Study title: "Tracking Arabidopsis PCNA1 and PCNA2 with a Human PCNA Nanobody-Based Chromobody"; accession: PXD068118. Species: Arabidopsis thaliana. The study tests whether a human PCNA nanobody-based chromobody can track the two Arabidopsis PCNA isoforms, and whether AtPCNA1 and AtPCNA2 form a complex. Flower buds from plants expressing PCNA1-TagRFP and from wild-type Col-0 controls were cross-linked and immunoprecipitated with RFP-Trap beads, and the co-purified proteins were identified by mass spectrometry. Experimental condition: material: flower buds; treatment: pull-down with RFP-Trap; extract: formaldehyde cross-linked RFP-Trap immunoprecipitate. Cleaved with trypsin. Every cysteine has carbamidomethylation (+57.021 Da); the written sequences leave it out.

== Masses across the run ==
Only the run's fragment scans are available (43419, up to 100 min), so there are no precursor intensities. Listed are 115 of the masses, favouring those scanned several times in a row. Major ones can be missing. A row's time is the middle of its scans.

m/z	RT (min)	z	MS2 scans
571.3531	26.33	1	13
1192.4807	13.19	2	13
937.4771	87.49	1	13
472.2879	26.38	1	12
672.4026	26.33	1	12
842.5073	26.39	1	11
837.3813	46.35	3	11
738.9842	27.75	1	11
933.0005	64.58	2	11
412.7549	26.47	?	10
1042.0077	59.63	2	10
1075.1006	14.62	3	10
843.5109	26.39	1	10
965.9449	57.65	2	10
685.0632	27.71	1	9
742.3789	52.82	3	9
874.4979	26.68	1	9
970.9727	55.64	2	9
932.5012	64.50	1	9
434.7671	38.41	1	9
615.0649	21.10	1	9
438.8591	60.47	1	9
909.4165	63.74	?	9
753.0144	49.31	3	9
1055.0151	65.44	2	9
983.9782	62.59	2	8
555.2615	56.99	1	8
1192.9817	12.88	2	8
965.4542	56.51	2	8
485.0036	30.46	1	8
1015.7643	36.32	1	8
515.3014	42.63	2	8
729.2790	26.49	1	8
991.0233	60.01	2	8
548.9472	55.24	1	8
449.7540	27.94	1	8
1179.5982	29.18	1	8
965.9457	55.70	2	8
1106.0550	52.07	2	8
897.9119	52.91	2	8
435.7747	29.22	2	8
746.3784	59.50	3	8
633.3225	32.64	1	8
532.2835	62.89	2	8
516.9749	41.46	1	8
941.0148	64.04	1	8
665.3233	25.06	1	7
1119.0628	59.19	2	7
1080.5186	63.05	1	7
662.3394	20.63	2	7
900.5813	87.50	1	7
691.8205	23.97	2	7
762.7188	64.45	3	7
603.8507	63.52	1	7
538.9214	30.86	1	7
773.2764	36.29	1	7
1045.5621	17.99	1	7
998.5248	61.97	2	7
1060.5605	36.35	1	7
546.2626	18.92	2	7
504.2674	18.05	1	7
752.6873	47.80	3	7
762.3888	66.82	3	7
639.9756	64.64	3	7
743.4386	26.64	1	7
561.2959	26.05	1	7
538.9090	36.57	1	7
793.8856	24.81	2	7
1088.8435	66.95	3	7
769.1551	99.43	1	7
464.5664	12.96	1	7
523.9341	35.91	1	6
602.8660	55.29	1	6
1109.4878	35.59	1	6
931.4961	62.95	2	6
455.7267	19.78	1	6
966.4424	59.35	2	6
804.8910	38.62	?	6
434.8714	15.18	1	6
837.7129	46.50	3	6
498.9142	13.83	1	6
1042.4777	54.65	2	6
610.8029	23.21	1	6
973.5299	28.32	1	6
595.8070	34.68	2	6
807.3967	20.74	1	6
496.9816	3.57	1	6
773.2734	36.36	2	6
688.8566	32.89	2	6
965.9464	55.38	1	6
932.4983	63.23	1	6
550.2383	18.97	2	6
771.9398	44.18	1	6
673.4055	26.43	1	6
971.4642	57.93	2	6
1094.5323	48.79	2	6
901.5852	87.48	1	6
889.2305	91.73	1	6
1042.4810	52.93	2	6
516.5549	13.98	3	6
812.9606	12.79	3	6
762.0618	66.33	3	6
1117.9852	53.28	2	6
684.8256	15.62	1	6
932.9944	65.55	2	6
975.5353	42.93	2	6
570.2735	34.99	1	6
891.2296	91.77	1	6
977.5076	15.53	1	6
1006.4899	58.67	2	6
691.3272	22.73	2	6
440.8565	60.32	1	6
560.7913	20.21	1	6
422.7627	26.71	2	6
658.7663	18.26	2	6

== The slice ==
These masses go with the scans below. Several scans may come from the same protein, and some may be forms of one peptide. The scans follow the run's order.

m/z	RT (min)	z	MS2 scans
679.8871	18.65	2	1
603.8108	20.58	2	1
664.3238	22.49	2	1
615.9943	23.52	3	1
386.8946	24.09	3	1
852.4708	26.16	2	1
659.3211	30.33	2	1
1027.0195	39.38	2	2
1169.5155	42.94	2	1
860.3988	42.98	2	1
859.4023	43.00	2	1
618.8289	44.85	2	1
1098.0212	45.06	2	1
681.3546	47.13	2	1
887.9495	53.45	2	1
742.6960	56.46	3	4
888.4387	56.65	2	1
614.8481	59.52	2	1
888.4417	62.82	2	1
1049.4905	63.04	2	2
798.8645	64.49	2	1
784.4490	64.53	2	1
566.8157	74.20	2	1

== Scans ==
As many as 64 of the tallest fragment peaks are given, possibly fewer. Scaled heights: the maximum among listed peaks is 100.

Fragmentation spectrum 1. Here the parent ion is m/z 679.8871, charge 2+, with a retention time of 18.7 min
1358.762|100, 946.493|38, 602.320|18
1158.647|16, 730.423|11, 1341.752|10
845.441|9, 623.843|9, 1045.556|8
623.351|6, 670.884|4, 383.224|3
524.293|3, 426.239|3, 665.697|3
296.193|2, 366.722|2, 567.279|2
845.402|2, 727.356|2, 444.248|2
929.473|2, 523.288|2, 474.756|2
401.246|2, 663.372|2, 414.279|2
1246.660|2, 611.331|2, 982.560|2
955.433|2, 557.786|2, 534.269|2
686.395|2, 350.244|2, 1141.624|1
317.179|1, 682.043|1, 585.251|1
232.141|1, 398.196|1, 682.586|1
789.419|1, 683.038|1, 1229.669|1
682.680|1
Sequence: ISIVTDKPQTTR - firm, 99%
Protein: GTPase ERA-like, chloroplastic (At5g66470, Q8VZ74)
Fragment ions:
1358.762|100 prec+, 946.493|38 y8+, 602.320|18 y5+
1158.647|16 y10+, 730.423|11 y6+, 1341.752|10 ?
845.441|9 y7+, 623.843|9 ?, 1045.556|8 y9+
623.351|6 y11++, 670.884|4 prec-H2O++, 383.224|3 ?
524.293|3 ?, 426.239|3 ?, 665.697|3 ?
296.193|2 b3-H2O+, 366.722|2 ?, 567.279|2 ?
845.402|2 ?, 727.356|2 ?, 444.248|2 int. VTDK
929.473|2 y8-NH3+, 523.288|2 y9++, 474.756|2 ?
401.246|2 ?, 663.372|2 ?, 414.279|2 ?
1246.660|2 ?, 611.331|2 b6-H2O+, 982.560|2 b9+
955.433|2 ?, 557.786|2 ?, 534.269|2 ?
686.395|2 ?, 350.244|2 ?, 1141.624|1 y10-NH3+
317.179|1 ?, 682.043|1 ?, 585.251|1 ?
232.141|1 ?, 398.196|1 ?, 682.586|1 ?
789.419|1 ?, 683.038|1 ?, 1229.669|1 ?
682.680|1 ?

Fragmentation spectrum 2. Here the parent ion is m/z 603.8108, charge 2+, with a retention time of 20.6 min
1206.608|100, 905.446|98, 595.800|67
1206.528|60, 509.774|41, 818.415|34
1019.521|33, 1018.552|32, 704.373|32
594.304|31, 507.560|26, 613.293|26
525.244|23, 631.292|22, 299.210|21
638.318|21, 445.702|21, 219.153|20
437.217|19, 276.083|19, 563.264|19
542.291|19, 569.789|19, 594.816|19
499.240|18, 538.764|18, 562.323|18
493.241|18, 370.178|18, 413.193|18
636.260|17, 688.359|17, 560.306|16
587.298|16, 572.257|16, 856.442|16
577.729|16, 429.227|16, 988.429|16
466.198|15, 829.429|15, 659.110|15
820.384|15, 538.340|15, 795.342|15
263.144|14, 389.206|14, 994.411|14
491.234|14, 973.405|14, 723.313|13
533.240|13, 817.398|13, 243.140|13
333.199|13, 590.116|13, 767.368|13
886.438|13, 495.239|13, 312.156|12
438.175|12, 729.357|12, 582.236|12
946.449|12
Sequence: STLSNQMIGQK - firm, 99%
Protein: GTPase ERA-like, chloroplastic (At5g66470, Q8VZ74)
Fragment ions:
1206.608|100 prec+, 905.446|98 y8+, 595.800|67 ?
1206.528|60 ?, 509.774|41 y9++, 818.415|34 y7+
1019.521|33 ?, 1018.552|32 y9+, 704.373|32 y6+
594.304|31 ?, 507.560|26 ?, 613.293|26 b6-H2O+
525.244|23 ?, 631.292|22 b6+, 299.210|21 ?
638.318|21 ?, 445.702|21 ?, 219.153|20 ?
437.217|19 ?, 276.083|19 ?, 563.264|19 ?
542.291|19 ?, 569.789|19 ?, 594.816|19 prec-H2O++
499.240|18 ?, 538.764|18 ?, 562.323|18 ?
493.241|18 ?, 370.178|18 ?, 413.193|18 ?
636.260|17 ?, 688.359|17 ?, 560.306|16 y10++
587.298|16 ?, 572.257|16 ?, 856.442|16 ?
577.729|16 ?, 429.227|16 ?, 988.429|16 ?
466.198|15 ?, 829.429|15 ?, 659.110|15 ?
820.384|15 ?, 538.340|15 ?, 795.342|15 ?
263.144|14 ?, 389.206|14 b4+, 994.411|14 ?
491.234|14 ?, 973.405|14 ?, 723.313|13 ?
533.240|13 ?, 817.398|13 ?, 243.140|13 ?
333.199|13 ?, 590.116|13 ?, 767.368|13 ?
886.438|13 ?, 495.239|13 ?, 312.156|12 ?
438.175|12 ?, 729.357|12 ?, 582.236|12 ?
946.449|12 ?

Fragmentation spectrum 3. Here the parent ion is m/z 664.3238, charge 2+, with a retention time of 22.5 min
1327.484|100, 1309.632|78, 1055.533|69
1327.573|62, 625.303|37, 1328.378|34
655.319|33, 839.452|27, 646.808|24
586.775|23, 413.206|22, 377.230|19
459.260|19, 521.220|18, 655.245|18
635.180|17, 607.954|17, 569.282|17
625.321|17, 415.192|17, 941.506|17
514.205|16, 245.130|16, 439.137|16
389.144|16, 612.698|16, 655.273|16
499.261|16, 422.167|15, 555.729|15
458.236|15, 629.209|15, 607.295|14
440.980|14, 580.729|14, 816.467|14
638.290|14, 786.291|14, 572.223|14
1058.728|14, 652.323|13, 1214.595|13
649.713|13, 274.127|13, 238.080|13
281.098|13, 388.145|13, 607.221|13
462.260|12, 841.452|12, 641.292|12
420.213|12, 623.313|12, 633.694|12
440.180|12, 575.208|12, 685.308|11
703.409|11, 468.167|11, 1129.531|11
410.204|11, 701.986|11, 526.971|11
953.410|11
Sequence: NSADTTIYSVEK - firm, 99%
Protein: Heat shock 70 kDa protein 9, mitochondrial (HSP70-9, Q8GUM2)
Fragment ions:
1327.484|100 ?, 1309.632|78 ?, 1055.533|69 y9+
1327.573|62 ?, 625.303|37 ?, 1328.378|34 ?
655.319|33 prec-H2O++, 839.452|27 y7+, 646.808|24 ?
586.775|23 ?, 413.206|22 ?, 377.230|19 ?
459.260|19 ?, 521.220|18 ?, 655.245|18 ?
635.180|17 ?, 607.954|17 ?, 569.282|17 ?
625.321|17 y5+, 415.192|17 ?, 941.506|17 ?
514.205|16 ?, 245.130|16 ?, 439.137|16 ?
389.144|16 ?, 612.698|16 ?, 655.273|16 ?
499.261|16 ?, 422.167|15 ?, 555.729|15 ?
458.236|15 ?, 629.209|15 ?, 607.295|14 y11++
440.980|14 ?, 580.729|14 ?, 816.467|14 ?
638.290|14 ?, 786.291|14 ?, 572.223|14 b6-H2O+
1058.728|14 ?, 652.323|13 ?, 1214.595|13 ?
649.713|13 ?, 274.127|13 ?, 238.080|13 ?
281.098|13 ?, 388.145|13 b4+, 607.221|13 ?
462.260|12 y4+, 841.452|12 ?, 641.292|12 ?
420.213|12 ?, 623.313|12 ?, 633.694|12 ?
440.180|12 ?, 575.208|12 ?, 685.308|11 b7-H2O+
703.409|11 ?, 468.167|11 ?, 1129.531|11 ?
410.204|11 ?, 701.986|11 ?, 526.971|11 ?
953.410|11 b9+

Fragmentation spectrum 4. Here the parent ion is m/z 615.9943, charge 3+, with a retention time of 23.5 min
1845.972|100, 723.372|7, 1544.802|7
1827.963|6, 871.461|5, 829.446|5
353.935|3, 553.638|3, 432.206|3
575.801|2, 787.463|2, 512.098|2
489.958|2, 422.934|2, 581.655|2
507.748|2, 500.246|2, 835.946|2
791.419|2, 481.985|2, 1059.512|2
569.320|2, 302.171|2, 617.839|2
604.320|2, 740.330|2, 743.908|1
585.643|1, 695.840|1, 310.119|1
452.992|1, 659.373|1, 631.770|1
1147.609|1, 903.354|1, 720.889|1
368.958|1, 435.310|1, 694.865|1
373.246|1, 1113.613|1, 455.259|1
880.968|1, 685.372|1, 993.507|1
Sequence: STLVGHDTFTKVKPSAAS - good, 90%
Protein: Streptavidin (P22629, Streptomyces avidinii), a common contaminant
Fragment ions:
1845.972|100 prec+, 723.372|7 y14++, 1544.802|7 y15+
1827.963|6 ?, 871.461|5 y17-NH3++, 829.446|5 y16++
353.935|3 ?, 553.638|3 ?, 432.206|3 y5+
575.801|2 ?, 787.463|2 y8+, 512.098|2 ?
489.958|2 ?, 422.934|2 ?, 581.655|2 ?
507.748|2 ?, 500.246|2 ?, 835.946|2 ?
791.419|2 b15-NH3++, 481.985|2 ?, 1059.512|2 b10+
569.320|2 ?, 302.171|2 b3+, 617.839|2 ?
604.320|2 ?, 740.330|2 ?, 743.908|1 ?
585.643|1 ?, 695.840|1 ?, 310.119|1 ?
452.992|1 ?, 659.373|1 y7+, 631.770|1 ?
1147.609|1 ?, 903.354|1 ?, 720.889|1 ?
368.958|1 ?, 435.310|1 ?, 694.865|1 y13++
373.246|1 ?, 1113.613|1 ?, 455.259|1 ?
880.968|1 ?, 685.372|1 ?, 993.507|1 ?

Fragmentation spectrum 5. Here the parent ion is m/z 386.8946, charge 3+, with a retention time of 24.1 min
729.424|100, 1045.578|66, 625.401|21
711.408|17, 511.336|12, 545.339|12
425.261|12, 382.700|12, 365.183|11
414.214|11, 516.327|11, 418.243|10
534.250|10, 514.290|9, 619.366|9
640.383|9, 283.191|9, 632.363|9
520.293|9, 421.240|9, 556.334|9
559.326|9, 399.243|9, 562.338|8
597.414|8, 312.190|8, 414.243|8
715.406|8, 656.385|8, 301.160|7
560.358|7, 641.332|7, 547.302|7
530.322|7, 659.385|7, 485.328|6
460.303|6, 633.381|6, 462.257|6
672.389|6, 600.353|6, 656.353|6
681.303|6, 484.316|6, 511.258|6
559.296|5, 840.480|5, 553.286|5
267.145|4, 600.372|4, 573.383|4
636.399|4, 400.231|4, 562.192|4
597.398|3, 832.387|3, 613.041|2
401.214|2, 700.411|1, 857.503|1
Sequence: LGMKPITGVSR - fair, 70%
Protein: Nascent polypeptide-associated complex subunit alpha-like protein 1 (At3g12390, Q9LHG9) (or a close relative), if the peptide is right
Fragment ions:
729.424|100 y7+, 1045.578|66 y10+, 625.401|21 ?
711.408|17 y7-H2O+, 511.336|12 ?, 545.339|12 ?
425.261|12 ?, 382.700|12 ?, 365.183|11 ?
414.214|11 int. GMKP, 516.327|11 ?, 418.243|10 y4+
534.250|10 ?, 514.290|9 y10-H2O++, 619.366|9 ?
640.383|9 b6+, 283.191|9 ?, 632.363|9 ?
520.293|9 ?, 421.240|9 ?, 556.334|9 ?
559.326|9 ?, 399.243|9 ?, 562.338|8 ?
597.414|8 ?, 312.190|8 int. PIT, 414.243|8 ?
715.406|8 ?, 656.385|8 ?, 301.160|7 ?
560.358|7 ?, 641.332|7 ?, 547.302|7 ?
530.322|7 ?, 659.385|7 ?, 485.328|6 ?
460.303|6 ?, 633.381|6 ?, 462.257|6 ?
672.389|6 ?, 600.353|6 ?, 656.353|6 ?
681.303|6 ?, 484.316|6 ?, 511.258|6 ?
559.296|5 ?, 840.480|5 ?, 553.286|5 ?
267.145|4 ?, 600.372|4 ?, 573.383|4 ?
636.399|4 ?, 400.231|4 y4-H2O+, 562.192|4 ?
597.398|3 ?, 832.387|3 ?, 613.041|2 ?
401.214|2 y4-NH3+, 700.411|1 ?, 857.503|1 ?

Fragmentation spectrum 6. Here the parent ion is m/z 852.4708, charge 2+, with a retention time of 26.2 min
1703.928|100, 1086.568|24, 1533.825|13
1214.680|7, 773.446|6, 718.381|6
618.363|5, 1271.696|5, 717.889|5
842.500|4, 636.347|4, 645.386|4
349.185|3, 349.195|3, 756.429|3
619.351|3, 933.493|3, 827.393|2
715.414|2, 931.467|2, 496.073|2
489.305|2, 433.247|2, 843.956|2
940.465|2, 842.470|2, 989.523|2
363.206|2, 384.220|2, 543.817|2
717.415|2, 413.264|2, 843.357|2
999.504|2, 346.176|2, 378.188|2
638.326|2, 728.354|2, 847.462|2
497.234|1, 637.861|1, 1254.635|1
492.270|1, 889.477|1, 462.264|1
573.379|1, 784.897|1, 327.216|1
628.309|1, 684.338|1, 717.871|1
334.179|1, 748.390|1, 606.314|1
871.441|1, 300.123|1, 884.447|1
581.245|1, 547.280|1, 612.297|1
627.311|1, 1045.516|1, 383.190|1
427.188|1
Sequence: GIVYGKPTN[Deamidated]QGVTQLK - good, 90%
Protein: Large ribosomal subunit protein eL15z (RPL15A, O23515) (or a close relative)
Fragment ions:
1703.928|100 prec+, 1086.568|24 y10+, 1533.825|13 y14+
1214.680|7 y11+, 773.446|6 y7+, 718.381|6 ?
618.363|5 b6+, 1271.696|5 y12+, 717.889|5 y13++
842.500|4 ?, 636.347|4 y12++, 645.386|4 y6+
349.185|3 int. YGK, 349.195|3 ?, 756.429|3 y7-NH3+
619.351|3 ?, 933.493|3 ?, 827.393|2 ?
715.414|2 b7+, 931.467|2 ?, 496.073|2 ?
489.305|2 y4+, 433.247|2 b4+, 843.956|2 prec-NH3++
940.465|2 ?, 842.470|2 ?, 989.523|2 y9+
363.206|2 ?, 384.220|2 ?, 543.817|2 ?
717.415|2 ?, 413.264|2 ?, 843.357|2 ?
999.504|2 ?, 346.176|2 ?, 378.188|2 ?
638.326|2 ?, 728.354|2 ?, 847.462|2 ?
497.234|1 ?, 637.861|1 ?, 1254.635|1 ?
492.270|1 ?, 889.477|1 ?, 462.264|1 ?
573.379|1 ?, 784.897|1 ?, 327.216|1 ?
628.309|1 ?, 684.338|1 ?, 717.871|1 ?
334.179|1 ?, 748.390|1 ?, 606.314|1 ?
871.441|1 y8-NH3+, 300.123|1 ?, 884.447|1 ?
581.245|1 ?, 547.280|1 ?, 612.297|1 ?
627.311|1 ?, 1045.516|1 ?, 383.190|1 ?
427.188|1 ?

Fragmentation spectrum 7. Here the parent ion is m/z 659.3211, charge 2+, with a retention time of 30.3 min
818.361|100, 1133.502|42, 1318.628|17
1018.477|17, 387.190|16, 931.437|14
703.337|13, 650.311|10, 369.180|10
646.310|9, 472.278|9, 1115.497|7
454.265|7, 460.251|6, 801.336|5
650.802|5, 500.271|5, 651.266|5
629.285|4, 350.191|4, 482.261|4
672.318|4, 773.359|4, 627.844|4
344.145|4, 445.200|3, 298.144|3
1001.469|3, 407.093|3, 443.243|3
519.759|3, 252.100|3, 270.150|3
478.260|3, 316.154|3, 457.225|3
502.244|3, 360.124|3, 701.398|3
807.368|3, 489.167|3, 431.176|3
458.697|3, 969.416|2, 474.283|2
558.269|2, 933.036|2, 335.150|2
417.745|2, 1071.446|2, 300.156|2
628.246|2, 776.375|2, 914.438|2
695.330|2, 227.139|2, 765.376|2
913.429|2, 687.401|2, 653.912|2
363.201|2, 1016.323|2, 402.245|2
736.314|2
Sequence: AIN[Deamidated]SLN[Deamidated]GADLDGR - firm, 99%
Protein: 29 kDa ribonucleoprotein, chloroplastic (CP29A, Q43349)
Fragment ions:
818.361|100 y8+, 1133.502|42 y11+, 1318.628|17 ?
1018.477|17 y10+, 387.190|16 b4+, 931.437|14 y9+
703.337|13 y7+, 650.311|10 prec-H2O++, 369.180|10 b4-H2O+
646.310|9 y6+, 472.278|9 a5+, 1115.497|7 y11-H2O+
454.265|7 ?, 460.251|6 y4+, 801.336|5 y8-NH3+
650.802|5 prec-NH3++, 500.271|5 b5+, 651.266|5 ?
629.285|4 y6-NH3+, 350.191|4 ?, 482.261|4 b5-H2O+
672.318|4 b7+, 773.359|4 ?, 627.844|4 ?
344.145|4 int. DLD, 445.200|3 ?, 298.144|3 ?
1001.469|3 ?, 407.093|3 ?, 443.243|3 ?
519.759|3 ?, 252.100|3 ?, 270.150|3 ?
478.260|3 ?, 316.154|3 ?, 457.225|3 y9-H2O++
502.244|3 ?, 360.124|3 ?, 701.398|3 ?
807.368|3 ?, 489.167|3 ?, 431.176|3 int. N[Deamidated]SLN[Deamidated]
458.697|3 ?, 969.416|2 ?, 474.283|2 ?
558.269|2 ?, 933.036|2 ?, 335.150|2 ?
417.745|2 ?, 1071.446|2 ?, 300.156|2 b3+
628.246|2 ?, 776.375|2 ?, 914.438|2 y9-H2O+ isotope
695.330|2 ?, 227.139|2 ?, 765.376|2 ?
913.429|2 y9-H2O+, 687.401|2 ?, 653.912|2 ?
363.201|2 ?, 1016.323|2 ?, 402.245|2 ?
736.314|2 ?

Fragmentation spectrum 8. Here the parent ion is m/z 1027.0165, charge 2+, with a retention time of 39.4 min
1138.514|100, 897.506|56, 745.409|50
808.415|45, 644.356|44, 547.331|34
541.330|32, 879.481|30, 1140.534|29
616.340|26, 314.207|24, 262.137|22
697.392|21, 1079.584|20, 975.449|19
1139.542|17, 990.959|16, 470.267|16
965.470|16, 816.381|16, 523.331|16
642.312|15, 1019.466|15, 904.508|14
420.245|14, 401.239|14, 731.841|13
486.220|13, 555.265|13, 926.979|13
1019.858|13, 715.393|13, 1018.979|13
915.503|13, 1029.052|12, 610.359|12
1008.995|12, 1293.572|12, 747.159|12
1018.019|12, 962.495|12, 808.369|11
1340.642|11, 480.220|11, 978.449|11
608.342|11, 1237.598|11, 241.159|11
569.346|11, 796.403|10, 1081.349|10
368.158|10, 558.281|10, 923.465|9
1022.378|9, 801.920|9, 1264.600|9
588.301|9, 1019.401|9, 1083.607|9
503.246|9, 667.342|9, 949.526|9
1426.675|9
Sequence: VTIVQSSTVYN[Deamidated]DTPATIDK - tentative, 60%; alternatively VTIVQSSTVYN[Deamidated]DTPATLDK - speculative, 35%
Protein: Nitrilase 1 (NIT1, P32961) (or a close relative)
Fragment ions, assuming the first:
1138.514|100 y10+, 897.506|56 b9-H2O+, 745.409|50 y7+
808.415|45 ?, 644.356|44 y6+, 547.331|34 ?
541.330|32 b5+, 879.481|30 ?, 1140.534|29 ?
616.340|26 ?, 314.207|24 b3+, 262.137|22 y2+
697.392|21 b7-H2O+, 1079.584|20 ?, 975.449|19 y9+
1139.542|17 ?, 990.959|16 ?, 470.267|16 ?
965.470|16 ?, 816.381|16 ?, 523.331|16 b5-H2O+
642.312|15 ?, 1019.466|15 ?, 904.508|14 ?
420.245|14 ?, 401.239|14 ?, 731.841|13 ?
486.220|13 ?, 555.265|13 ?, 926.979|13 y17++
1019.858|13 ?, 715.393|13 b7+, 1018.979|13 ?
915.503|13 b9+, 1029.052|12 ?, 610.359|12 b6-H2O+
1008.995|12 ?, 1293.572|12 ?, 747.159|12 ?
1018.019|12 prec-H2O++, 962.495|12 ?, 808.369|11 ?
1340.642|11 ?, 480.220|11 ?, 978.449|11 ?
608.342|11 ?, 1237.598|11 y11+, 241.159|11 ?
569.346|11 ?, 796.403|10 ?, 1081.349|10 ?
368.158|10 ?, 558.281|10 ?, 923.465|9 ?
1022.378|9 ?, 801.920|9 ?, 1264.600|9 ?
588.301|9 ?, 1019.401|9 ?, 1083.607|9 ?
503.246|9 ?, 667.342|9 ?, 949.526|9 ?
1426.675|9 ?

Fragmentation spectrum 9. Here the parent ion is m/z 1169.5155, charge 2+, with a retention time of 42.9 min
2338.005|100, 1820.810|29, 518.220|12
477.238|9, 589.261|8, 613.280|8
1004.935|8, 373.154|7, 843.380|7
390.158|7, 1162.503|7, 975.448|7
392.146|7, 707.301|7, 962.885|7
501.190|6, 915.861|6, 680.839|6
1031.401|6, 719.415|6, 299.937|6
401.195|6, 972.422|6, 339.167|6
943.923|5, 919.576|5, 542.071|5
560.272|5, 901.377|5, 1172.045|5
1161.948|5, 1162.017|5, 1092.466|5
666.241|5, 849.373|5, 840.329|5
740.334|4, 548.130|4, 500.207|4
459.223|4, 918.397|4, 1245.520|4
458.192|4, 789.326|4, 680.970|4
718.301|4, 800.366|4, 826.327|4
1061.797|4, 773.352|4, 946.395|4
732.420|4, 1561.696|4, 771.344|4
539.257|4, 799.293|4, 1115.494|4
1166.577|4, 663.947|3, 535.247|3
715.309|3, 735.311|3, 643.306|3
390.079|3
Sequence: FDELMAAANEEKEAAEAQEQN - good, 90%
Protein: Alba DNA/RNA-binding protein (IRP5, Q9LP53)
Fragment ions:
2338.005|100 prec+, 1820.810|29 b17+, 518.220|12 y4+
477.238|9 ?, 589.261|8 y5+, 613.280|8 ?
1004.935|8 ?, 373.154|7 ?, 843.380|7 y16-NH3++
390.158|7 y3+, 1162.503|7 ?, 975.448|7 ?
392.146|7 b3+, 707.301|7 b6+, 962.885|7 ?
501.190|6 y4-NH3+, 915.861|6 ?, 680.839|6 ?
1031.401|6 ?, 719.415|6 ?, 299.937|6 ?
401.195|6 ?, 972.422|6 ?, 339.167|6 ?
943.923|5 ?, 919.576|5 ?, 542.071|5 ?
560.272|5 ?, 901.377|5 ?, 1172.045|5 ?
1161.948|5 ?, 1162.017|5 ?, 1092.466|5 b10+
666.241|5 ?, 849.373|5 b8+, 840.329|5 ?
740.334|4 ?, 548.130|4 ?, 500.207|4 y4-H2O+
459.223|4 ?, 918.397|4 ?, 1245.520|4 ?
458.192|4 ?, 789.326|4 y7+, 680.970|4 ?
718.301|4 y6+, 800.366|4 ?, 826.327|4 ?
1061.797|4 ?, 773.352|4 ?, 946.395|4 b9-NH3+
732.420|4 ?, 1561.696|4 ?, 771.344|4 ?
539.257|4 ?, 799.293|4 ?, 1115.494|4 ?
1166.577|4 ?, 663.947|3 ?, 535.247|3 ?
715.309|3 ?, 735.311|3 ?, 643.306|3 ?
390.079|3 ?

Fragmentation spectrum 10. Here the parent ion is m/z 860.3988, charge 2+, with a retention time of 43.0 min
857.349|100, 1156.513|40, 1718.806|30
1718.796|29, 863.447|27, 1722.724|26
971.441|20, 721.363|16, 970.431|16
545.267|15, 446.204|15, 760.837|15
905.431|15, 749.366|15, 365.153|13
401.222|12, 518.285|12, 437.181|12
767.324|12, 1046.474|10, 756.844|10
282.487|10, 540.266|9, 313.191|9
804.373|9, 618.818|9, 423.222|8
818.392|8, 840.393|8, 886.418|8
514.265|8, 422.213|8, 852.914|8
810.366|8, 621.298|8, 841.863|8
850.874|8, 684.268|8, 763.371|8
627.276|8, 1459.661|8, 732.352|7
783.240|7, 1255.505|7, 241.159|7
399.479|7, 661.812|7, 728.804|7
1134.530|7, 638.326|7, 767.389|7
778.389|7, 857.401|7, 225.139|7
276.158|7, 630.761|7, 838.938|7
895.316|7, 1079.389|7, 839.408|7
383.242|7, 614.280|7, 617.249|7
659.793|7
Sequence: none found

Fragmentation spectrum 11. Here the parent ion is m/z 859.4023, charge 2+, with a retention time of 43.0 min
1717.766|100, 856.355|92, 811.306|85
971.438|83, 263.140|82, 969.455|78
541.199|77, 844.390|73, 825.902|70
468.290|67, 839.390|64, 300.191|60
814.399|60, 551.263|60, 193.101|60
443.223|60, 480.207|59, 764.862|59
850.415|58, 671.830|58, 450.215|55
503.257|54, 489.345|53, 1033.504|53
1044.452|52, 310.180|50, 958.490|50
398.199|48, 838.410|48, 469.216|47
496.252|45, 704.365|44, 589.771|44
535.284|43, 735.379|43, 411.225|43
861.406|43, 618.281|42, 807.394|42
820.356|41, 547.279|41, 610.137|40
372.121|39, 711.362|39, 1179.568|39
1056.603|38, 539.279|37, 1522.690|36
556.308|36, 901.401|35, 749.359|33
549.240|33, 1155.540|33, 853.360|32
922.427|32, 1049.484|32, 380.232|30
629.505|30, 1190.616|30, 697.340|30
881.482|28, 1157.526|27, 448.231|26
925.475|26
Sequence: VVNSYWLNEDSTYK - good, 90%
Protein: Large ribosomal subunit protein eL15z (RPL15A, O23515) (or a close relative)
Fragment ions:
1717.766|100 ?, 856.355|92 y7+, 811.306|85 ?
971.438|83 ?, 263.140|82 ?, 969.455|78 y8+
541.199|77 ?, 844.390|73 ?, 825.902|70 ?
468.290|67 ?, 839.390|64 ?, 300.191|60 ?
814.399|60 ?, 551.263|60 ?, 193.101|60 ?
443.223|60 ?, 480.207|59 ?, 764.862|59 ?
850.415|58 prec-H2O++, 671.830|58 ?, 450.215|55 ?
503.257|54 ?, 489.345|53 ?, 1033.504|53 ?
1044.452|52 ?, 310.180|50 y2+, 958.490|50 b8-H2O+
398.199|48 ?, 838.410|48 ?, 469.216|47 ?
496.252|45 ?, 704.365|44 ?, 589.771|44 ?
535.284|43 ?, 735.379|43 ?, 411.225|43 y3+
861.406|43 ?, 618.281|42 ?, 807.394|42 ?
820.356|41 ?, 547.279|41 ?, 610.137|40 ?
372.121|39 ?, 711.362|39 ?, 1179.568|39 ?
1056.603|38 ?, 539.279|37 ?, 1522.690|36 ?
556.308|36 ?, 901.401|35 ?, 749.359|33 b6+
549.240|33 ?, 1155.540|33 y9+, 853.360|32 ?
922.427|32 ?, 1049.484|32 ?, 380.232|30 ?
629.505|30 ?, 1190.616|30 ?, 697.340|30 ?
881.482|28 ?, 1157.526|27 ?, 448.231|26 ?
925.475|26 ?

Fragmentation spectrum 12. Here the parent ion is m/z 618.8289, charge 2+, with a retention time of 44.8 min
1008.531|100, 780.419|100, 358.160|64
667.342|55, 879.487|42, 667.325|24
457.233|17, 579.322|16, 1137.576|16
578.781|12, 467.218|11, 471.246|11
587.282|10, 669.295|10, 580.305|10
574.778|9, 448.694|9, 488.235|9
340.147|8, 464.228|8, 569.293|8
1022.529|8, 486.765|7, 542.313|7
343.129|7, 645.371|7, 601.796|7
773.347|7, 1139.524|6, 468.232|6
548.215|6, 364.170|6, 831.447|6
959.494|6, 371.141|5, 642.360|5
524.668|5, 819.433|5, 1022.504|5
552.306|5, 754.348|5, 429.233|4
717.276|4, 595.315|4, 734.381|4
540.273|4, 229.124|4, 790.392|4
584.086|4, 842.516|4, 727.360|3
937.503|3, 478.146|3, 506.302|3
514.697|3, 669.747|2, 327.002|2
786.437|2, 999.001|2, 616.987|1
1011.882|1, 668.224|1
Sequence: VEEVLSLYER - firm, 99%
Protein: Pentatricopeptide repeat-containing protein At5g46580, chloroplastic (At5g46580, Q9LS25)
Fragment ions:
1008.531|100 y8+, 780.419|100 y6+, 358.160|64 b3+
667.342|55 y5+, 879.487|42 y7+, 667.325|24 ?
457.233|17 b4+, 579.322|16 ?, 1137.576|16 y9+
578.781|12 ?, 467.218|11 y3+, 471.246|11 int. EEVL
587.282|10 ?, 669.295|10 ?, 580.305|10 y4+
574.778|9 ?, 448.694|9 ?, 488.235|9 ?
340.147|8 b3-H2O+, 464.228|8 ?, 569.293|8 y9++
1022.529|8 ?, 486.765|7 ?, 542.313|7 ?
343.129|7 ?, 645.371|7 ?, 601.796|7 ?
773.347|7 ?, 1139.524|6 ?, 468.232|6 ?
548.215|6 ?, 364.170|6 ?, 831.447|6 ?
959.494|6 ?, 371.141|5 ?, 642.360|5 ?
524.668|5 ?, 819.433|5 ?, 1022.504|5 ?
552.306|5 b5-H2O+, 754.348|5 ?, 429.233|4 a4+
717.276|4 ?, 595.315|4 ?, 734.381|4 ?
540.273|4 ?, 229.124|4 ?, 790.392|4 ?
584.086|4 ?, 842.516|4 ?, 727.360|3 ?
937.503|3 ?, 478.146|3 ?, 506.302|3 ?
514.697|3 ?, 669.747|2 ?, 327.002|2 ?
786.437|2 ?, 999.001|2 ?, 616.987|1 ?
1011.882|1 ?, 668.224|1 ?

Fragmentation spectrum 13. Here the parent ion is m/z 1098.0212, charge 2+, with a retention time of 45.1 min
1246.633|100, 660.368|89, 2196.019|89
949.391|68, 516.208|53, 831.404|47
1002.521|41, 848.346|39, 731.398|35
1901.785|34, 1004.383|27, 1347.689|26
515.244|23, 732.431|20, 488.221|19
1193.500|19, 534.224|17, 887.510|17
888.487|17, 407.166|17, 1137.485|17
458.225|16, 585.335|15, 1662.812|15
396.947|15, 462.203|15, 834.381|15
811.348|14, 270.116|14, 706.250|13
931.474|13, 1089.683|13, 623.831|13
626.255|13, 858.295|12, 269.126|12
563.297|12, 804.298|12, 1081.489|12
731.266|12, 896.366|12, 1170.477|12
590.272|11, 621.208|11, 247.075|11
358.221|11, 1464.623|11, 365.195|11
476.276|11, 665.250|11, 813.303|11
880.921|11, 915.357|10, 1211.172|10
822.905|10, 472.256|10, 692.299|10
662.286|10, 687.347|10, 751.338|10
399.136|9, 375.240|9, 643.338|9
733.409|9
Sequence: DMSTVQN[Deamidated]ATPFN[Deamidated]GVAPSTTVR - good, 90%; alternatively DMSTVQ[Deamidated]NATPFN[Deamidated]GVAPSTTVR - speculative, 5%
Protein: Nitrilase 1 (NIT1, P32961)
Fragment ions, assuming the first:
1246.633|100 y12+, 660.368|89 y6+, 2196.019|89 ?
949.391|68 b9+, 516.208|53 b5-H2O+, 831.404|47 y16++
1002.521|41 y10+, 848.346|39 b8+, 731.398|35 y7+
1901.785|34 ?, 1004.383|27 ?, 1347.689|26 y13+
515.244|23 ?, 732.431|20 ?, 488.221|19 ?
1193.500|19 b11+, 534.224|17 b5+, 887.510|17 y9+
888.487|17 ?, 407.166|17 ?, 1137.485|17 ?
458.225|16 ?, 585.335|15 ?, 1662.812|15 ?
396.947|15 ?, 462.203|15 ?, 834.381|15 ?
811.348|14 ?, 270.116|14 ?, 706.250|13 ?
931.474|13 y18++, 1089.683|13 ?, 623.831|13 y12++
626.255|13 ?, 858.295|12 ?, 269.126|12 ?
563.297|12 ?, 804.298|12 ?, 1081.489|12 ?
731.266|12 ?, 896.366|12 ?, 1170.477|12 ?
590.272|11 ?, 621.208|11 ?, 247.075|11 b2+
358.221|11 ?, 1464.623|11 b14+, 365.195|11 ?
476.276|11 y4+, 665.250|11 ?, 813.303|11 ?
880.921|11 ?, 915.357|10 ?, 1211.172|10 ?
822.905|10 y16-NH3++, 472.256|10 ?, 692.299|10 ?
662.286|10 b6+, 687.347|10 ?, 751.338|10 ?
399.136|9 ?, 375.240|9 y3+, 643.338|9 y6-NH3+
733.409|9 ?

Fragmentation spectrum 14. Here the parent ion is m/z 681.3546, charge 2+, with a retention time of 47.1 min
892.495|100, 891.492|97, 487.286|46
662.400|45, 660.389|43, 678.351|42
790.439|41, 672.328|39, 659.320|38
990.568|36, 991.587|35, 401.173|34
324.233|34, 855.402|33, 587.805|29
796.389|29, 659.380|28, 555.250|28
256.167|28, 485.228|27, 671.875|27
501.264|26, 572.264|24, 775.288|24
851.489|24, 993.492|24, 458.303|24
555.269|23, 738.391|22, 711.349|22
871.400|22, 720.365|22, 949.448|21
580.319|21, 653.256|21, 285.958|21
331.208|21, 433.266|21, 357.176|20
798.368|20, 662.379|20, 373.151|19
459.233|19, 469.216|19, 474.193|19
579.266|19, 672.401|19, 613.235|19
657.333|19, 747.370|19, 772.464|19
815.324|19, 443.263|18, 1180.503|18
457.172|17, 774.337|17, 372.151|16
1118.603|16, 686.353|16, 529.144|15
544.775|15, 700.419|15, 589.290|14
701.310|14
Sequence: DAGQVTELYIPR - fair, 70%
Protein: Small ribosomal subunit protein eS21z (RPS21B, Q9M337), if the peptide is right
Fragment ions:
892.495|100 y7+ isotope, 891.492|97 y7+, 487.286|46 ?
662.400|45 ?, 660.389|43 ?, 678.351|42 ?
790.439|41 y6+, 672.328|39 ?, 659.320|38 ?
990.568|36 y8+, 991.587|35 ?, 401.173|34 ?
324.233|34 ?, 855.402|33 ?, 587.805|29 ?
796.389|29 b8-H2O+, 659.380|28 ?, 555.250|28 b6-NH3+
256.167|28 ?, 485.228|27 ?, 671.875|27 ?
501.264|26 ?, 572.264|24 b6+, 775.288|24 ?
851.489|24 ?, 993.492|24 ?, 458.303|24 ?
555.269|23 ?, 738.391|22 ?, 711.349|22 ?
871.400|22 ?, 720.365|22 ?, 949.448|21 ?
580.319|21 ?, 653.256|21 ?, 285.958|21 ?
331.208|21 ?, 433.266|21 ?, 357.176|20 ?
798.368|20 ?, 662.379|20 ?, 373.151|19 ?
459.233|19 ?, 469.216|19 ?, 474.193|19 ?
579.266|19 ?, 672.401|19 ?, 613.235|19 ?
657.333|19 ?, 747.370|19 ?, 772.464|19 ?
815.324|19 ?, 443.263|18 ?, 1180.503|18 ?
457.172|17 ?, 774.337|17 ?, 372.151|16 b4+
1118.603|16 y9+, 686.353|16 ?, 529.144|15 ?
544.775|15 ?, 700.419|15 ?, 589.290|14 ?
701.310|14 b7+

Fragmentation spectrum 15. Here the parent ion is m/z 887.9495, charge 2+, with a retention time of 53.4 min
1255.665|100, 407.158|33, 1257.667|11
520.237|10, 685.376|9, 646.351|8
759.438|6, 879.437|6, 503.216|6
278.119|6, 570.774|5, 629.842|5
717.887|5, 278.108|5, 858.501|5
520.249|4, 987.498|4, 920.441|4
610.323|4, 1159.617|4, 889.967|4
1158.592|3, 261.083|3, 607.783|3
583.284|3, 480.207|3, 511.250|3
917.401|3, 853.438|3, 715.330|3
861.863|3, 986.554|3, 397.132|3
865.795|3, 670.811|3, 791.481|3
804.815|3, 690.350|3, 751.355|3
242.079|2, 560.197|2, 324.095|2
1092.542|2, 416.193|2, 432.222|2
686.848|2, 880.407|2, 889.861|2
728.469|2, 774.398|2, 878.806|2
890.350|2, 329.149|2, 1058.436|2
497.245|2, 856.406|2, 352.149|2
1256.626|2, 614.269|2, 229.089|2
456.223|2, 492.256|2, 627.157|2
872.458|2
Sequence: NYELPDGQVITIGAER - firm, 99%
Protein: Actin-7 (ACT7, P53492) (or a close relative)
Fragment ions:
1255.665|100 y12+, 407.158|33 b3+, 1257.667|11 ?
520.237|10 b4+, 685.376|9 ?, 646.351|8 y6+
759.438|6 y7+, 879.437|6 prec-NH3++, 503.216|6 b4-NH3+
278.119|6 b2+, 570.774|5 ?, 629.842|5 ?
717.887|5 ?, 278.108|5 ?, 858.501|5 y8+
520.249|4 ?, 987.498|4 ?, 920.441|4 ?
610.323|4 int. PDGQVI, 1159.617|4 ?, 889.967|4 ?
1158.592|3 y11+, 261.083|3 b2-NH3+, 607.783|3 ?
583.284|3 ?, 480.207|3 ?, 511.250|3 ?
917.401|3 b8+, 853.438|3 ?, 715.330|3 ?
861.863|3 ?, 986.554|3 y9+, 397.132|3 ?
865.795|3 ?, 670.811|3 ?, 791.481|3 ?
804.815|3 ?, 690.350|3 ?, 751.355|3 ?
242.079|2 ?, 560.197|2 ?, 324.095|2 ?
1092.542|2 ?, 416.193|2 ?, 432.222|2 y4+
686.848|2 ?, 880.407|2 ?, 889.861|2 ?
728.469|2 ?, 774.398|2 ?, 878.806|2 ?
890.350|2 ?, 329.149|2 ?, 1058.436|2 ?
497.245|2 ?, 856.406|2 ?, 352.149|2 ?
1256.626|2 ?, 614.269|2 ?, 229.089|2 ?
456.223|2 ?, 492.256|2 ?, 627.157|2 ?
872.458|2 ?

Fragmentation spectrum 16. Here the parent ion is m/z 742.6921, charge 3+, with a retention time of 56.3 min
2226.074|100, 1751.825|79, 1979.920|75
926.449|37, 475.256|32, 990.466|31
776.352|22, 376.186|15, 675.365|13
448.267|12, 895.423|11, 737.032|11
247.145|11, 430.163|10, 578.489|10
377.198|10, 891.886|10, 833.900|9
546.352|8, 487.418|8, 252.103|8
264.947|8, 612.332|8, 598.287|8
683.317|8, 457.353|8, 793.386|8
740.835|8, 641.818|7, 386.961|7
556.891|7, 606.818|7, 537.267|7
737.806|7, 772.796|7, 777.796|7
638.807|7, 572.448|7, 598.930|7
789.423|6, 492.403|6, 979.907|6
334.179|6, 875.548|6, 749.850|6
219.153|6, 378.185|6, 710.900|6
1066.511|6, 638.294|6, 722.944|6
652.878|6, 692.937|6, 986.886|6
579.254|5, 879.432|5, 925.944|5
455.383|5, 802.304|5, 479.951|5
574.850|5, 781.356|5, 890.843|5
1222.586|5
Sequence: VFEVSLADLQNDEDNAYRK - good, 90%
Protein: Small ribosomal subunit protein eS1y (RPS3AB, Q42262)
Fragment ions:
2226.074|100 prec+, 1751.825|79 y15+, 1979.920|75 y17+
926.449|37 ?, 475.256|32 b4+, 990.466|31 y17++
776.352|22 y13++, 376.186|15 b3+, 675.365|13 b6+
448.267|12 y3-H2O+, 895.423|11 y7+, 737.032|11 ?
247.145|11 b2+, 430.163|10 ?, 578.489|10 ?
377.198|10 ?, 891.886|10 ?, 833.900|9 ?
546.352|8 ?, 487.418|8 ?, 252.103|8 ?
264.947|8 ?, 612.332|8 ?, 598.287|8 ?
683.317|8 y11++, 457.353|8 ?, 793.386|8 ?
740.835|8 y12++, 641.818|7 ?, 386.961|7 ?
556.891|7 ?, 606.818|7 ?, 537.267|7 ?
737.806|7 ?, 772.796|7 ?, 777.796|7 ?
638.807|7 ?, 572.448|7 ?, 598.930|7 ?
789.423|6 ?, 492.403|6 ?, 979.907|6 ?
334.179|6 ?, 875.548|6 ?, 749.850|6 ?
219.153|6 ?, 378.185|6 ?, 710.900|6 ?
1066.511|6 ?, 638.294|6 ?, 722.944|6 ?
652.878|6 ?, 692.937|6 ?, 986.886|6 ?
579.254|5 ?, 879.432|5 ?, 925.944|5 y16++
455.383|5 ?, 802.304|5 ?, 479.951|5 ?
574.850|5 ?, 781.356|5 ?, 890.843|5 ?
1222.586|5 ?

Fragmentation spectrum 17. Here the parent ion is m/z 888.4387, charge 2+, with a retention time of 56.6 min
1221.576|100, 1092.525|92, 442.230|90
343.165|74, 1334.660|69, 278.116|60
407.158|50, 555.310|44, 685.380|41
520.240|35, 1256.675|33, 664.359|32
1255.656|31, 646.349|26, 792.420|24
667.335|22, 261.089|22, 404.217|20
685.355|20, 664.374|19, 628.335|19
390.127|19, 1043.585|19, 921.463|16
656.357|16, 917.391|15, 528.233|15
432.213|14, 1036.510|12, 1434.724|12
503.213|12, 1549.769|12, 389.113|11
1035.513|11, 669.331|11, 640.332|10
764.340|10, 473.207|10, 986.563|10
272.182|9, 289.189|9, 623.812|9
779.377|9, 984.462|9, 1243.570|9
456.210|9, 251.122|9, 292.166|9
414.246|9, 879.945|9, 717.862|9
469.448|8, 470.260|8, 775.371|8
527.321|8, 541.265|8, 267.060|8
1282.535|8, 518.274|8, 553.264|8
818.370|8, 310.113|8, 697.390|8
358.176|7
Sequence: NYELPDGQVITIGAER selected as M+1 - speculative, 30%
Protein: Actin-7 (ACT7, P53492) (or a close relative), if the peptide is right
Fragment ions:
1221.576|100 ?, 1092.525|92 ?, 442.230|90 ?
343.165|74 ?, 1334.660|69 ?, 278.116|60 b2+
407.158|50 b3+, 555.310|44 ?, 685.380|41 ?
520.240|35 b4+, 1256.675|33 ?, 664.359|32 ?
1255.656|31 y12+, 646.349|26 y6+, 792.420|24 ?
667.335|22 ?, 261.089|22 b2-NH3+, 404.217|20 ?
685.355|20 ?, 664.374|19 ?, 628.335|19 y12++
390.127|19 b3-NH3+, 1043.585|19 y10+, 921.463|16 ?
656.357|16 ?, 917.391|15 b8+, 528.233|15 ?
432.213|14 y4+, 1036.510|12 ?, 1434.724|12 ?
503.213|12 b4-NH3+, 1549.769|12 ?, 389.113|11 ?
1035.513|11 ?, 669.331|11 ?, 640.332|10 ?
764.340|10 ?, 473.207|10 ?, 986.563|10 y9+
272.182|9 ?, 289.189|9 ?, 623.812|9 ?
779.377|9 ?, 984.462|9 ?, 1243.570|9 ?
456.210|9 ?, 251.122|9 ?, 292.166|9 ?
414.246|9 ?, 879.945|9 ?, 717.862|9 ?
469.448|8 ?, 470.260|8 ?, 775.371|8 ?
527.321|8 ?, 541.265|8 ?, 267.060|8 ?
1282.535|8 ?, 518.274|8 ?, 553.264|8 ?
818.370|8 ?, 310.113|8 ?, 697.390|8 ?
358.176|7 y3-NH3+

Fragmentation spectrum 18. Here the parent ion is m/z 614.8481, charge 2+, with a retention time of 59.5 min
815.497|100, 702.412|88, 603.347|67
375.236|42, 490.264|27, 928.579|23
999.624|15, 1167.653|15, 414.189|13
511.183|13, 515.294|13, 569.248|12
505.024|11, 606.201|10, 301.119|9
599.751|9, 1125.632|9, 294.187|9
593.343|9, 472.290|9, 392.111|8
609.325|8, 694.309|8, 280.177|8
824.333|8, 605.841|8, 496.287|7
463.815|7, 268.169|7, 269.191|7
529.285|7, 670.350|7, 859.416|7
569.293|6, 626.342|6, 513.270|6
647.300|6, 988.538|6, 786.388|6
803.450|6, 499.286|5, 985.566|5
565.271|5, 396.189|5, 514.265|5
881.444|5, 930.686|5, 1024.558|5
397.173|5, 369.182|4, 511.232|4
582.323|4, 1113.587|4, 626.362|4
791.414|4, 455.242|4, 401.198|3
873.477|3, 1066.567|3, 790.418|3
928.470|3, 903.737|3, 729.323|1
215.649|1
Sequence: DNALLVLN[Deamidated]SLR - firm, 99%
Protein: Pentatricopeptide repeat-containing protein At5g46580, chloroplastic (At5g46580, Q9LS25)
Fragment ions:
815.497|100 y7+, 702.412|88 y6+, 603.347|67 y5+
375.236|42 y3+, 490.264|27 y4+, 928.579|23 y8+
999.624|15 y9+, 1167.653|15 ?, 414.189|13 ?
511.183|13 ?, 515.294|13 ?, 569.248|12 ?
505.024|11 ?, 606.201|10 ?, 301.119|9 b3+
599.751|9 ?, 1125.632|9 ?, 294.187|9 ?
593.343|9 ?, 472.290|9 ?, 392.111|8 ?
609.325|8 b6-NH3+, 694.309|8 ?, 280.177|8 ?
824.333|8 ?, 605.841|8 prec-H2O++, 496.287|7 ?
463.815|7 ?, 268.169|7 ?, 269.191|7 ?
529.285|7 ?, 670.350|7 ?, 859.416|7 ?
569.293|6 ?, 626.342|6 b6+, 513.270|6 ?
647.300|6 ?, 988.538|6 ?, 786.388|6 ?
803.450|6 ?, 499.286|5 ?, 985.566|5 ?
565.271|5 ?, 396.189|5 b4-H2O+, 514.265|5 ?
881.444|5 ?, 930.686|5 ?, 1024.558|5 ?
397.173|5 b4-NH3+, 369.182|4 ?, 511.232|4 ?
582.323|4 ?, 1113.587|4 ?, 626.362|4 ?
791.414|4 ?, 455.242|4 ?, 401.198|3 ?
873.477|3 ?, 1066.567|3 ?, 790.418|3 ?
928.470|3 ?, 903.737|3 ?, 729.323|1 ?
215.649|1 ?

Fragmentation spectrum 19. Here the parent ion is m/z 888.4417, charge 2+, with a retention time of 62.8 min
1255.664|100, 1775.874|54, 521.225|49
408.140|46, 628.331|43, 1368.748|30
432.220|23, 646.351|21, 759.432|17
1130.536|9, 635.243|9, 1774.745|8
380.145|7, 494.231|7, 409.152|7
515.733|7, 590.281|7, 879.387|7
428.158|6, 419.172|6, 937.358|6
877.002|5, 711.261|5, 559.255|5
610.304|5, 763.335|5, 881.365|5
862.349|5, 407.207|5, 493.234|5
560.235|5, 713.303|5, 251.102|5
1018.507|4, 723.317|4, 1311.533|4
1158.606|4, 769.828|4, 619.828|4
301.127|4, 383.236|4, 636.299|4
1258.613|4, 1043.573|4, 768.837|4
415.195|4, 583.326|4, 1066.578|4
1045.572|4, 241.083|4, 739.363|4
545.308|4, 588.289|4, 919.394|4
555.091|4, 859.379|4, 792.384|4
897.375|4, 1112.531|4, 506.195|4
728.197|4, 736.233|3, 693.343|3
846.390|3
Compared with scan 15, the neutral mass is about 0.98 Da heavier. Recurring here: scan 15's y4+, y6+, y7+, y11+ and y12+. Moved by the same mass: scan 15's b3+ to 408.140, b4+ to 521.225.
Sequence: N[Deamidated]YELPDGQVITIGAER - good, 90%
Protein: Actin-7 (ACT7, P53492) (or a close relative)
Fragment ions:
1255.664|100 y12+, 1775.874|54 prec+, 521.225|49 b4+
408.140|46 b3+, 628.331|43 y12++, 1368.748|30 y13+
432.220|23 y4+, 646.351|21 y6+, 759.432|17 y7+
1130.536|9 b10+, 635.243|9 ?, 1774.745|8 ?
380.145|7 a3+, 494.231|7 ?, 409.152|7 ?
515.733|7 ?, 590.281|7 ?, 879.387|7 ?
428.158|6 ?, 419.172|6 ?, 937.358|6 ?
877.002|5 ?, 711.261|5 ?, 559.255|5 ?
610.304|5 ?, 763.335|5 ?, 881.365|5 ?
862.349|5 ?, 407.207|5 ?, 493.234|5 ?
560.235|5 ?, 713.303|5 ?, 251.102|5 a2+
1018.507|4 ?, 723.317|4 ?, 1311.533|4 ?
1158.606|4 y11+, 769.828|4 ?, 619.828|4 y12-NH3++
301.127|4 ?, 383.236|4 ?, 636.299|4 ?
1258.613|4 ?, 1043.573|4 ?, 768.837|4 ?
415.195|4 y4-NH3+, 583.326|4 ?, 1066.578|4 ?
1045.572|4 ?, 241.083|4 ?, 739.363|4 ?
545.308|4 y5+, 588.289|4 ?, 919.394|4 ?
555.091|4 ?, 859.379|4 ?, 792.384|4 ?
897.375|4 ?, 1112.531|4 b10-H2O+, 506.195|4 ?
728.197|4 ?, 736.233|3 ?, 693.343|3 ?
846.390|3 ?

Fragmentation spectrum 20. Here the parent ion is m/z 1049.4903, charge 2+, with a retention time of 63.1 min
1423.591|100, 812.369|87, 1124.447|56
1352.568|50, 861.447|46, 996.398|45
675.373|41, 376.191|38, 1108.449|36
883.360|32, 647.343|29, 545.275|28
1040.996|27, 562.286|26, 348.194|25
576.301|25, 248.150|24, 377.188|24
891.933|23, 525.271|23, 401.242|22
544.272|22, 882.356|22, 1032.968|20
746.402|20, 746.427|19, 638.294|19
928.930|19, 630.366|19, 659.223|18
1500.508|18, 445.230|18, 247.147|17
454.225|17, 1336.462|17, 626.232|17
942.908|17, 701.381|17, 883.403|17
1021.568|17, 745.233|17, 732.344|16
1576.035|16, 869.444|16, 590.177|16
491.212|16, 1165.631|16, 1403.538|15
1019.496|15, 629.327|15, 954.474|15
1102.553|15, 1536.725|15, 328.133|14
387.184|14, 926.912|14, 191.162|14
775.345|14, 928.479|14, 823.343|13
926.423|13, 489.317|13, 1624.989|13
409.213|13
Against scan 16, the neutral mass is about 128.09 Da lighter. Shared peaks include scan 16's b2+, b3+ and b6+. Shifted by that mass, divided by the ion's charge: scan 16's y17++ to 926.423 (y16++ here).
Sequence: VFEVSLADLQNDEDNAYR - firm, 99%
Protein: Small ribosomal subunit protein eS1y (RPS3AB, Q42262)
Fragment ions:
1423.591|100 y12+, 812.369|87 y14++, 1124.447|56 y9+
1352.568|50 y11+, 861.447|46 b8+, 996.398|45 y8+
675.373|41 b6+, 376.191|38 b3+, 1108.449|36 ?
883.360|32 ?, 647.343|29 ?, 545.275|28 ?
1040.996|27 prec-NH3++, 562.286|26 b5+, 348.194|25 a3+
576.301|25 ?, 248.150|24 ?, 377.188|24 ?
891.933|23 ?, 525.271|23 ?, 401.242|22 ?
544.272|22 b5-H2O+, 882.356|22 y7+, 1032.968|20 ?
746.402|20 b7+, 746.427|19 ?, 638.294|19 y5+
928.930|19 ?, 630.366|19 ?, 659.223|18 ?
1500.508|18 ?, 445.230|18 ?, 247.147|17 b2+
454.225|17 ?, 1336.462|17 ?, 626.232|17 ?
942.908|17 ?, 701.381|17 ?, 883.403|17 ?
1021.568|17 ?, 745.233|17 ?, 732.344|16 ?
1576.035|16 ?, 869.444|16 ?, 590.177|16 ?
491.212|16 ?, 1165.631|16 ?, 1403.538|15 ?
1019.496|15 ?, 629.327|15 ?, 954.474|15 ?
1102.553|15 ?, 1536.725|15 ?, 328.133|14 ?
387.184|14 int. SLAD, 926.912|14 ?, 191.162|14 ?
775.345|14 ?, 928.479|14 ?, 823.343|13 ?
926.423|13 y16++, 489.317|13 ?, 1624.989|13 ?
409.213|13 y3+

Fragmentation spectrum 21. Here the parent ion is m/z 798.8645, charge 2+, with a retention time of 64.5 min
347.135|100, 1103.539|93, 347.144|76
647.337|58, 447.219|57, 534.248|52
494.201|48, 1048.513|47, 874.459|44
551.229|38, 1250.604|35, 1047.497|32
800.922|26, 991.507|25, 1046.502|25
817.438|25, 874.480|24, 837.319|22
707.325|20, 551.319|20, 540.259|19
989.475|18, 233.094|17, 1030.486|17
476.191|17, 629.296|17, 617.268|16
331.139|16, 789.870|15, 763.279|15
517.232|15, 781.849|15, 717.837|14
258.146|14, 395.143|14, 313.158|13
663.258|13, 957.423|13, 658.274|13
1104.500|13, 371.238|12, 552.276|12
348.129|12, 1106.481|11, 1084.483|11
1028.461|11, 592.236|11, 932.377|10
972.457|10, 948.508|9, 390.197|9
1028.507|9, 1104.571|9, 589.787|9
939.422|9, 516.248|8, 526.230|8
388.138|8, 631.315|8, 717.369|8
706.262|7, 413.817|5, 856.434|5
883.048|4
Sequence: unidentified

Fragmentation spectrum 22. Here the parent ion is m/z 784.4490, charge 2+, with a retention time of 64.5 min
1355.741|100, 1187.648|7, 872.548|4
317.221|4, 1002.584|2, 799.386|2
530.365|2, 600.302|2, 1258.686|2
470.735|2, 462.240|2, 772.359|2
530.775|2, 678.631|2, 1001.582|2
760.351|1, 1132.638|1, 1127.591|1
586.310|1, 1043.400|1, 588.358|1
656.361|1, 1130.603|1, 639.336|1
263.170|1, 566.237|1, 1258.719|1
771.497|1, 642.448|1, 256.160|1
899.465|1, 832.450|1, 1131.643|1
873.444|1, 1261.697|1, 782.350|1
Sequence: LVPAGEETELLVGLK - firm, 99%
Protein: Translocon-associated protein subunit alpha (At2g21160, P45434)
Fragment ions:
1355.741|100 y13+, 1187.648|7 y11+, 872.548|4 y8+
317.221|4 y3+, 1002.584|2 ?, 799.386|2 ?
530.365|2 ?, 600.302|2 ?, 1258.686|2 y12+
470.735|2 ?, 462.240|2 ?, 772.359|2 ?
530.775|2 ?, 678.631|2 ?, 1001.582|2 y9+
760.351|1 ?, 1132.638|1 ?, 1127.591|1 ?
586.310|1 ?, 1043.400|1 ?, 588.358|1 ?
656.361|1 ?, 1130.603|1 ?, 639.336|1 ?
263.170|1 ?, 566.237|1 ?, 1258.719|1 ?
771.497|1 y7+, 642.448|1 y6+, 256.160|1 ?
899.465|1 ?, 832.450|1 ?, 1131.643|1 ?
873.444|1 ?, 1261.697|1 ?, 782.350|1 ?

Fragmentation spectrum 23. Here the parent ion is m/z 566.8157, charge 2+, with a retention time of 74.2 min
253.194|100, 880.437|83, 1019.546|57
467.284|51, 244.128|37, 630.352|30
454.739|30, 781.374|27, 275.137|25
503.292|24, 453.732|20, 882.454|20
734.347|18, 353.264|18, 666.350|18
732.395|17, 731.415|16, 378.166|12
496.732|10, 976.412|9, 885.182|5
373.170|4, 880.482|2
Sequence: [Delta:H(2)C(2)]-ILVDYLQDK - fair, 80%
Protein: Large ribosomal subunit protein bL12cz (RPL12A, P36210) (or a close relative), if the peptide is right
Fragment ions:
253.194|100 b2+, 880.437|83 y7+, 1019.546|57 ?
467.284|51 b4+, 244.128|37 y2-H2O+, 630.352|30 b5+
454.739|30 ?, 781.374|27 y6+, 275.137|25 ?
503.292|24 y4+, 453.732|20 ?, 882.454|20 ?
734.347|18 ?, 353.264|18 ?, 666.350|18 y5+
732.395|17 ?, 731.415|16 ?, 378.166|12 int. VDY
496.732|10 ?, 976.412|9 ?, 885.182|5 ?
373.170|4 y3-NH3+, 880.482|2 ?

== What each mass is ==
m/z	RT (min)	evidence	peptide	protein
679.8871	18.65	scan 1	ISIVTDKPQTTR	At5g66470
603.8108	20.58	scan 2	STLSNQMIGQK	At5g66470
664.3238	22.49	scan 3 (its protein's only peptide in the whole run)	NSADTTIYSVEK	HSP70-9 (rests on one peptide)
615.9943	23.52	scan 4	STLVGHDTFTKVKPSAAS	Streptavidin (P22629) of Streptomyces avidinii, a contaminant
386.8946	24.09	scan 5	LGMKPITGVSR (uncertain)	At3g12390 (or a close relative), if the peptide is right
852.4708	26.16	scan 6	GIVYGKPTN[Deamidated]QGVTQLK	RPL15A (or a close relative)
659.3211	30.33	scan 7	AIN[Deamidated]SLN[Deamidated]GADLDGR	CP29A
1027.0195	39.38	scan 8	VTIVQSSTVYN[Deamidated]DTPATIDK (I or L uncertain)	NIT1 (or a close relative)
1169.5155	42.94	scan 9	FDELMAAANEEKEAAEAQEQN	IRP5
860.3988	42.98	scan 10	unassigned	-
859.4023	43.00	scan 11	VVNSYWLNEDSTYK	RPL15A (or a close relative)
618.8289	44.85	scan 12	VEEVLSLYER	At5g46580
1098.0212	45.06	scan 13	DMSTVQN[Deamidated]ATPFN[Deamidated]GVAPSTTVR (site uncertain)	NIT1
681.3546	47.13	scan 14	DAGQVTELYIPR (uncertain)	RPS21B, if the peptide is right
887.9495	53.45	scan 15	NYELPDGQVITIGAER	ACT7 (or a close relative)
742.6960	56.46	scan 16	VFEVSLADLQNDEDNAYRK	RPS3AB
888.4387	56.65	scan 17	NYELPDGQVITIGAER selected as M+1 (only a guess)	ACT7 (or a close relative), if the peptide is right
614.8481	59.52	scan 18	DNALLVLN[Deamidated]SLR	At5g46580
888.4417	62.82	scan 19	N[Deamidated]YELPDGQVITIGAER	ACT7 (or a close relative)
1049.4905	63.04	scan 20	VFEVSLADLQNDEDNAYR	RPS3AB
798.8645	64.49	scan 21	unassigned	-
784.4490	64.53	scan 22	LVPAGEETELLVGLK	At2g21160
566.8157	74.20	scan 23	[Delta:H(2)C(2)]-ILVDYLQDK (uncertain)	RPL12A (or a close relative), if the peptide is right

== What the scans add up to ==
- Scans 1 and 2: 2 peptides of GTPase ERA-like, chloroplastic (At5g66470, Q8VZ74). These scans cover residues 143-165 of its 427 residues.
- Scans 6 and 11: 2 peptides of Large ribosomal subunit protein eL15z (RPL15A, O23515). These scans cover residues 78-93 and 115-128 of its 204 residues. Each could also come from a close relative.
- Scans 8 and 13: 2 peptides of Nitrilase 1 (NIT1, P32961). These scans cover residues 6-45 of its 346 residues. 1 of the peptides could also come from a close relative.
- Scans 12 and 18: 2 peptides of Pentatricopeptide repeat-containing protein At5g46580, chloroplastic (At5g46580, Q9LS25). These scans cover residues 154-164 and 272-281 of its 711 residues.
- Scans 16 and 20: 2 peptides of Small ribosomal subunit protein eS1y (RPS3AB, Q42262). These scans cover residues 65-83 of its 262 residues.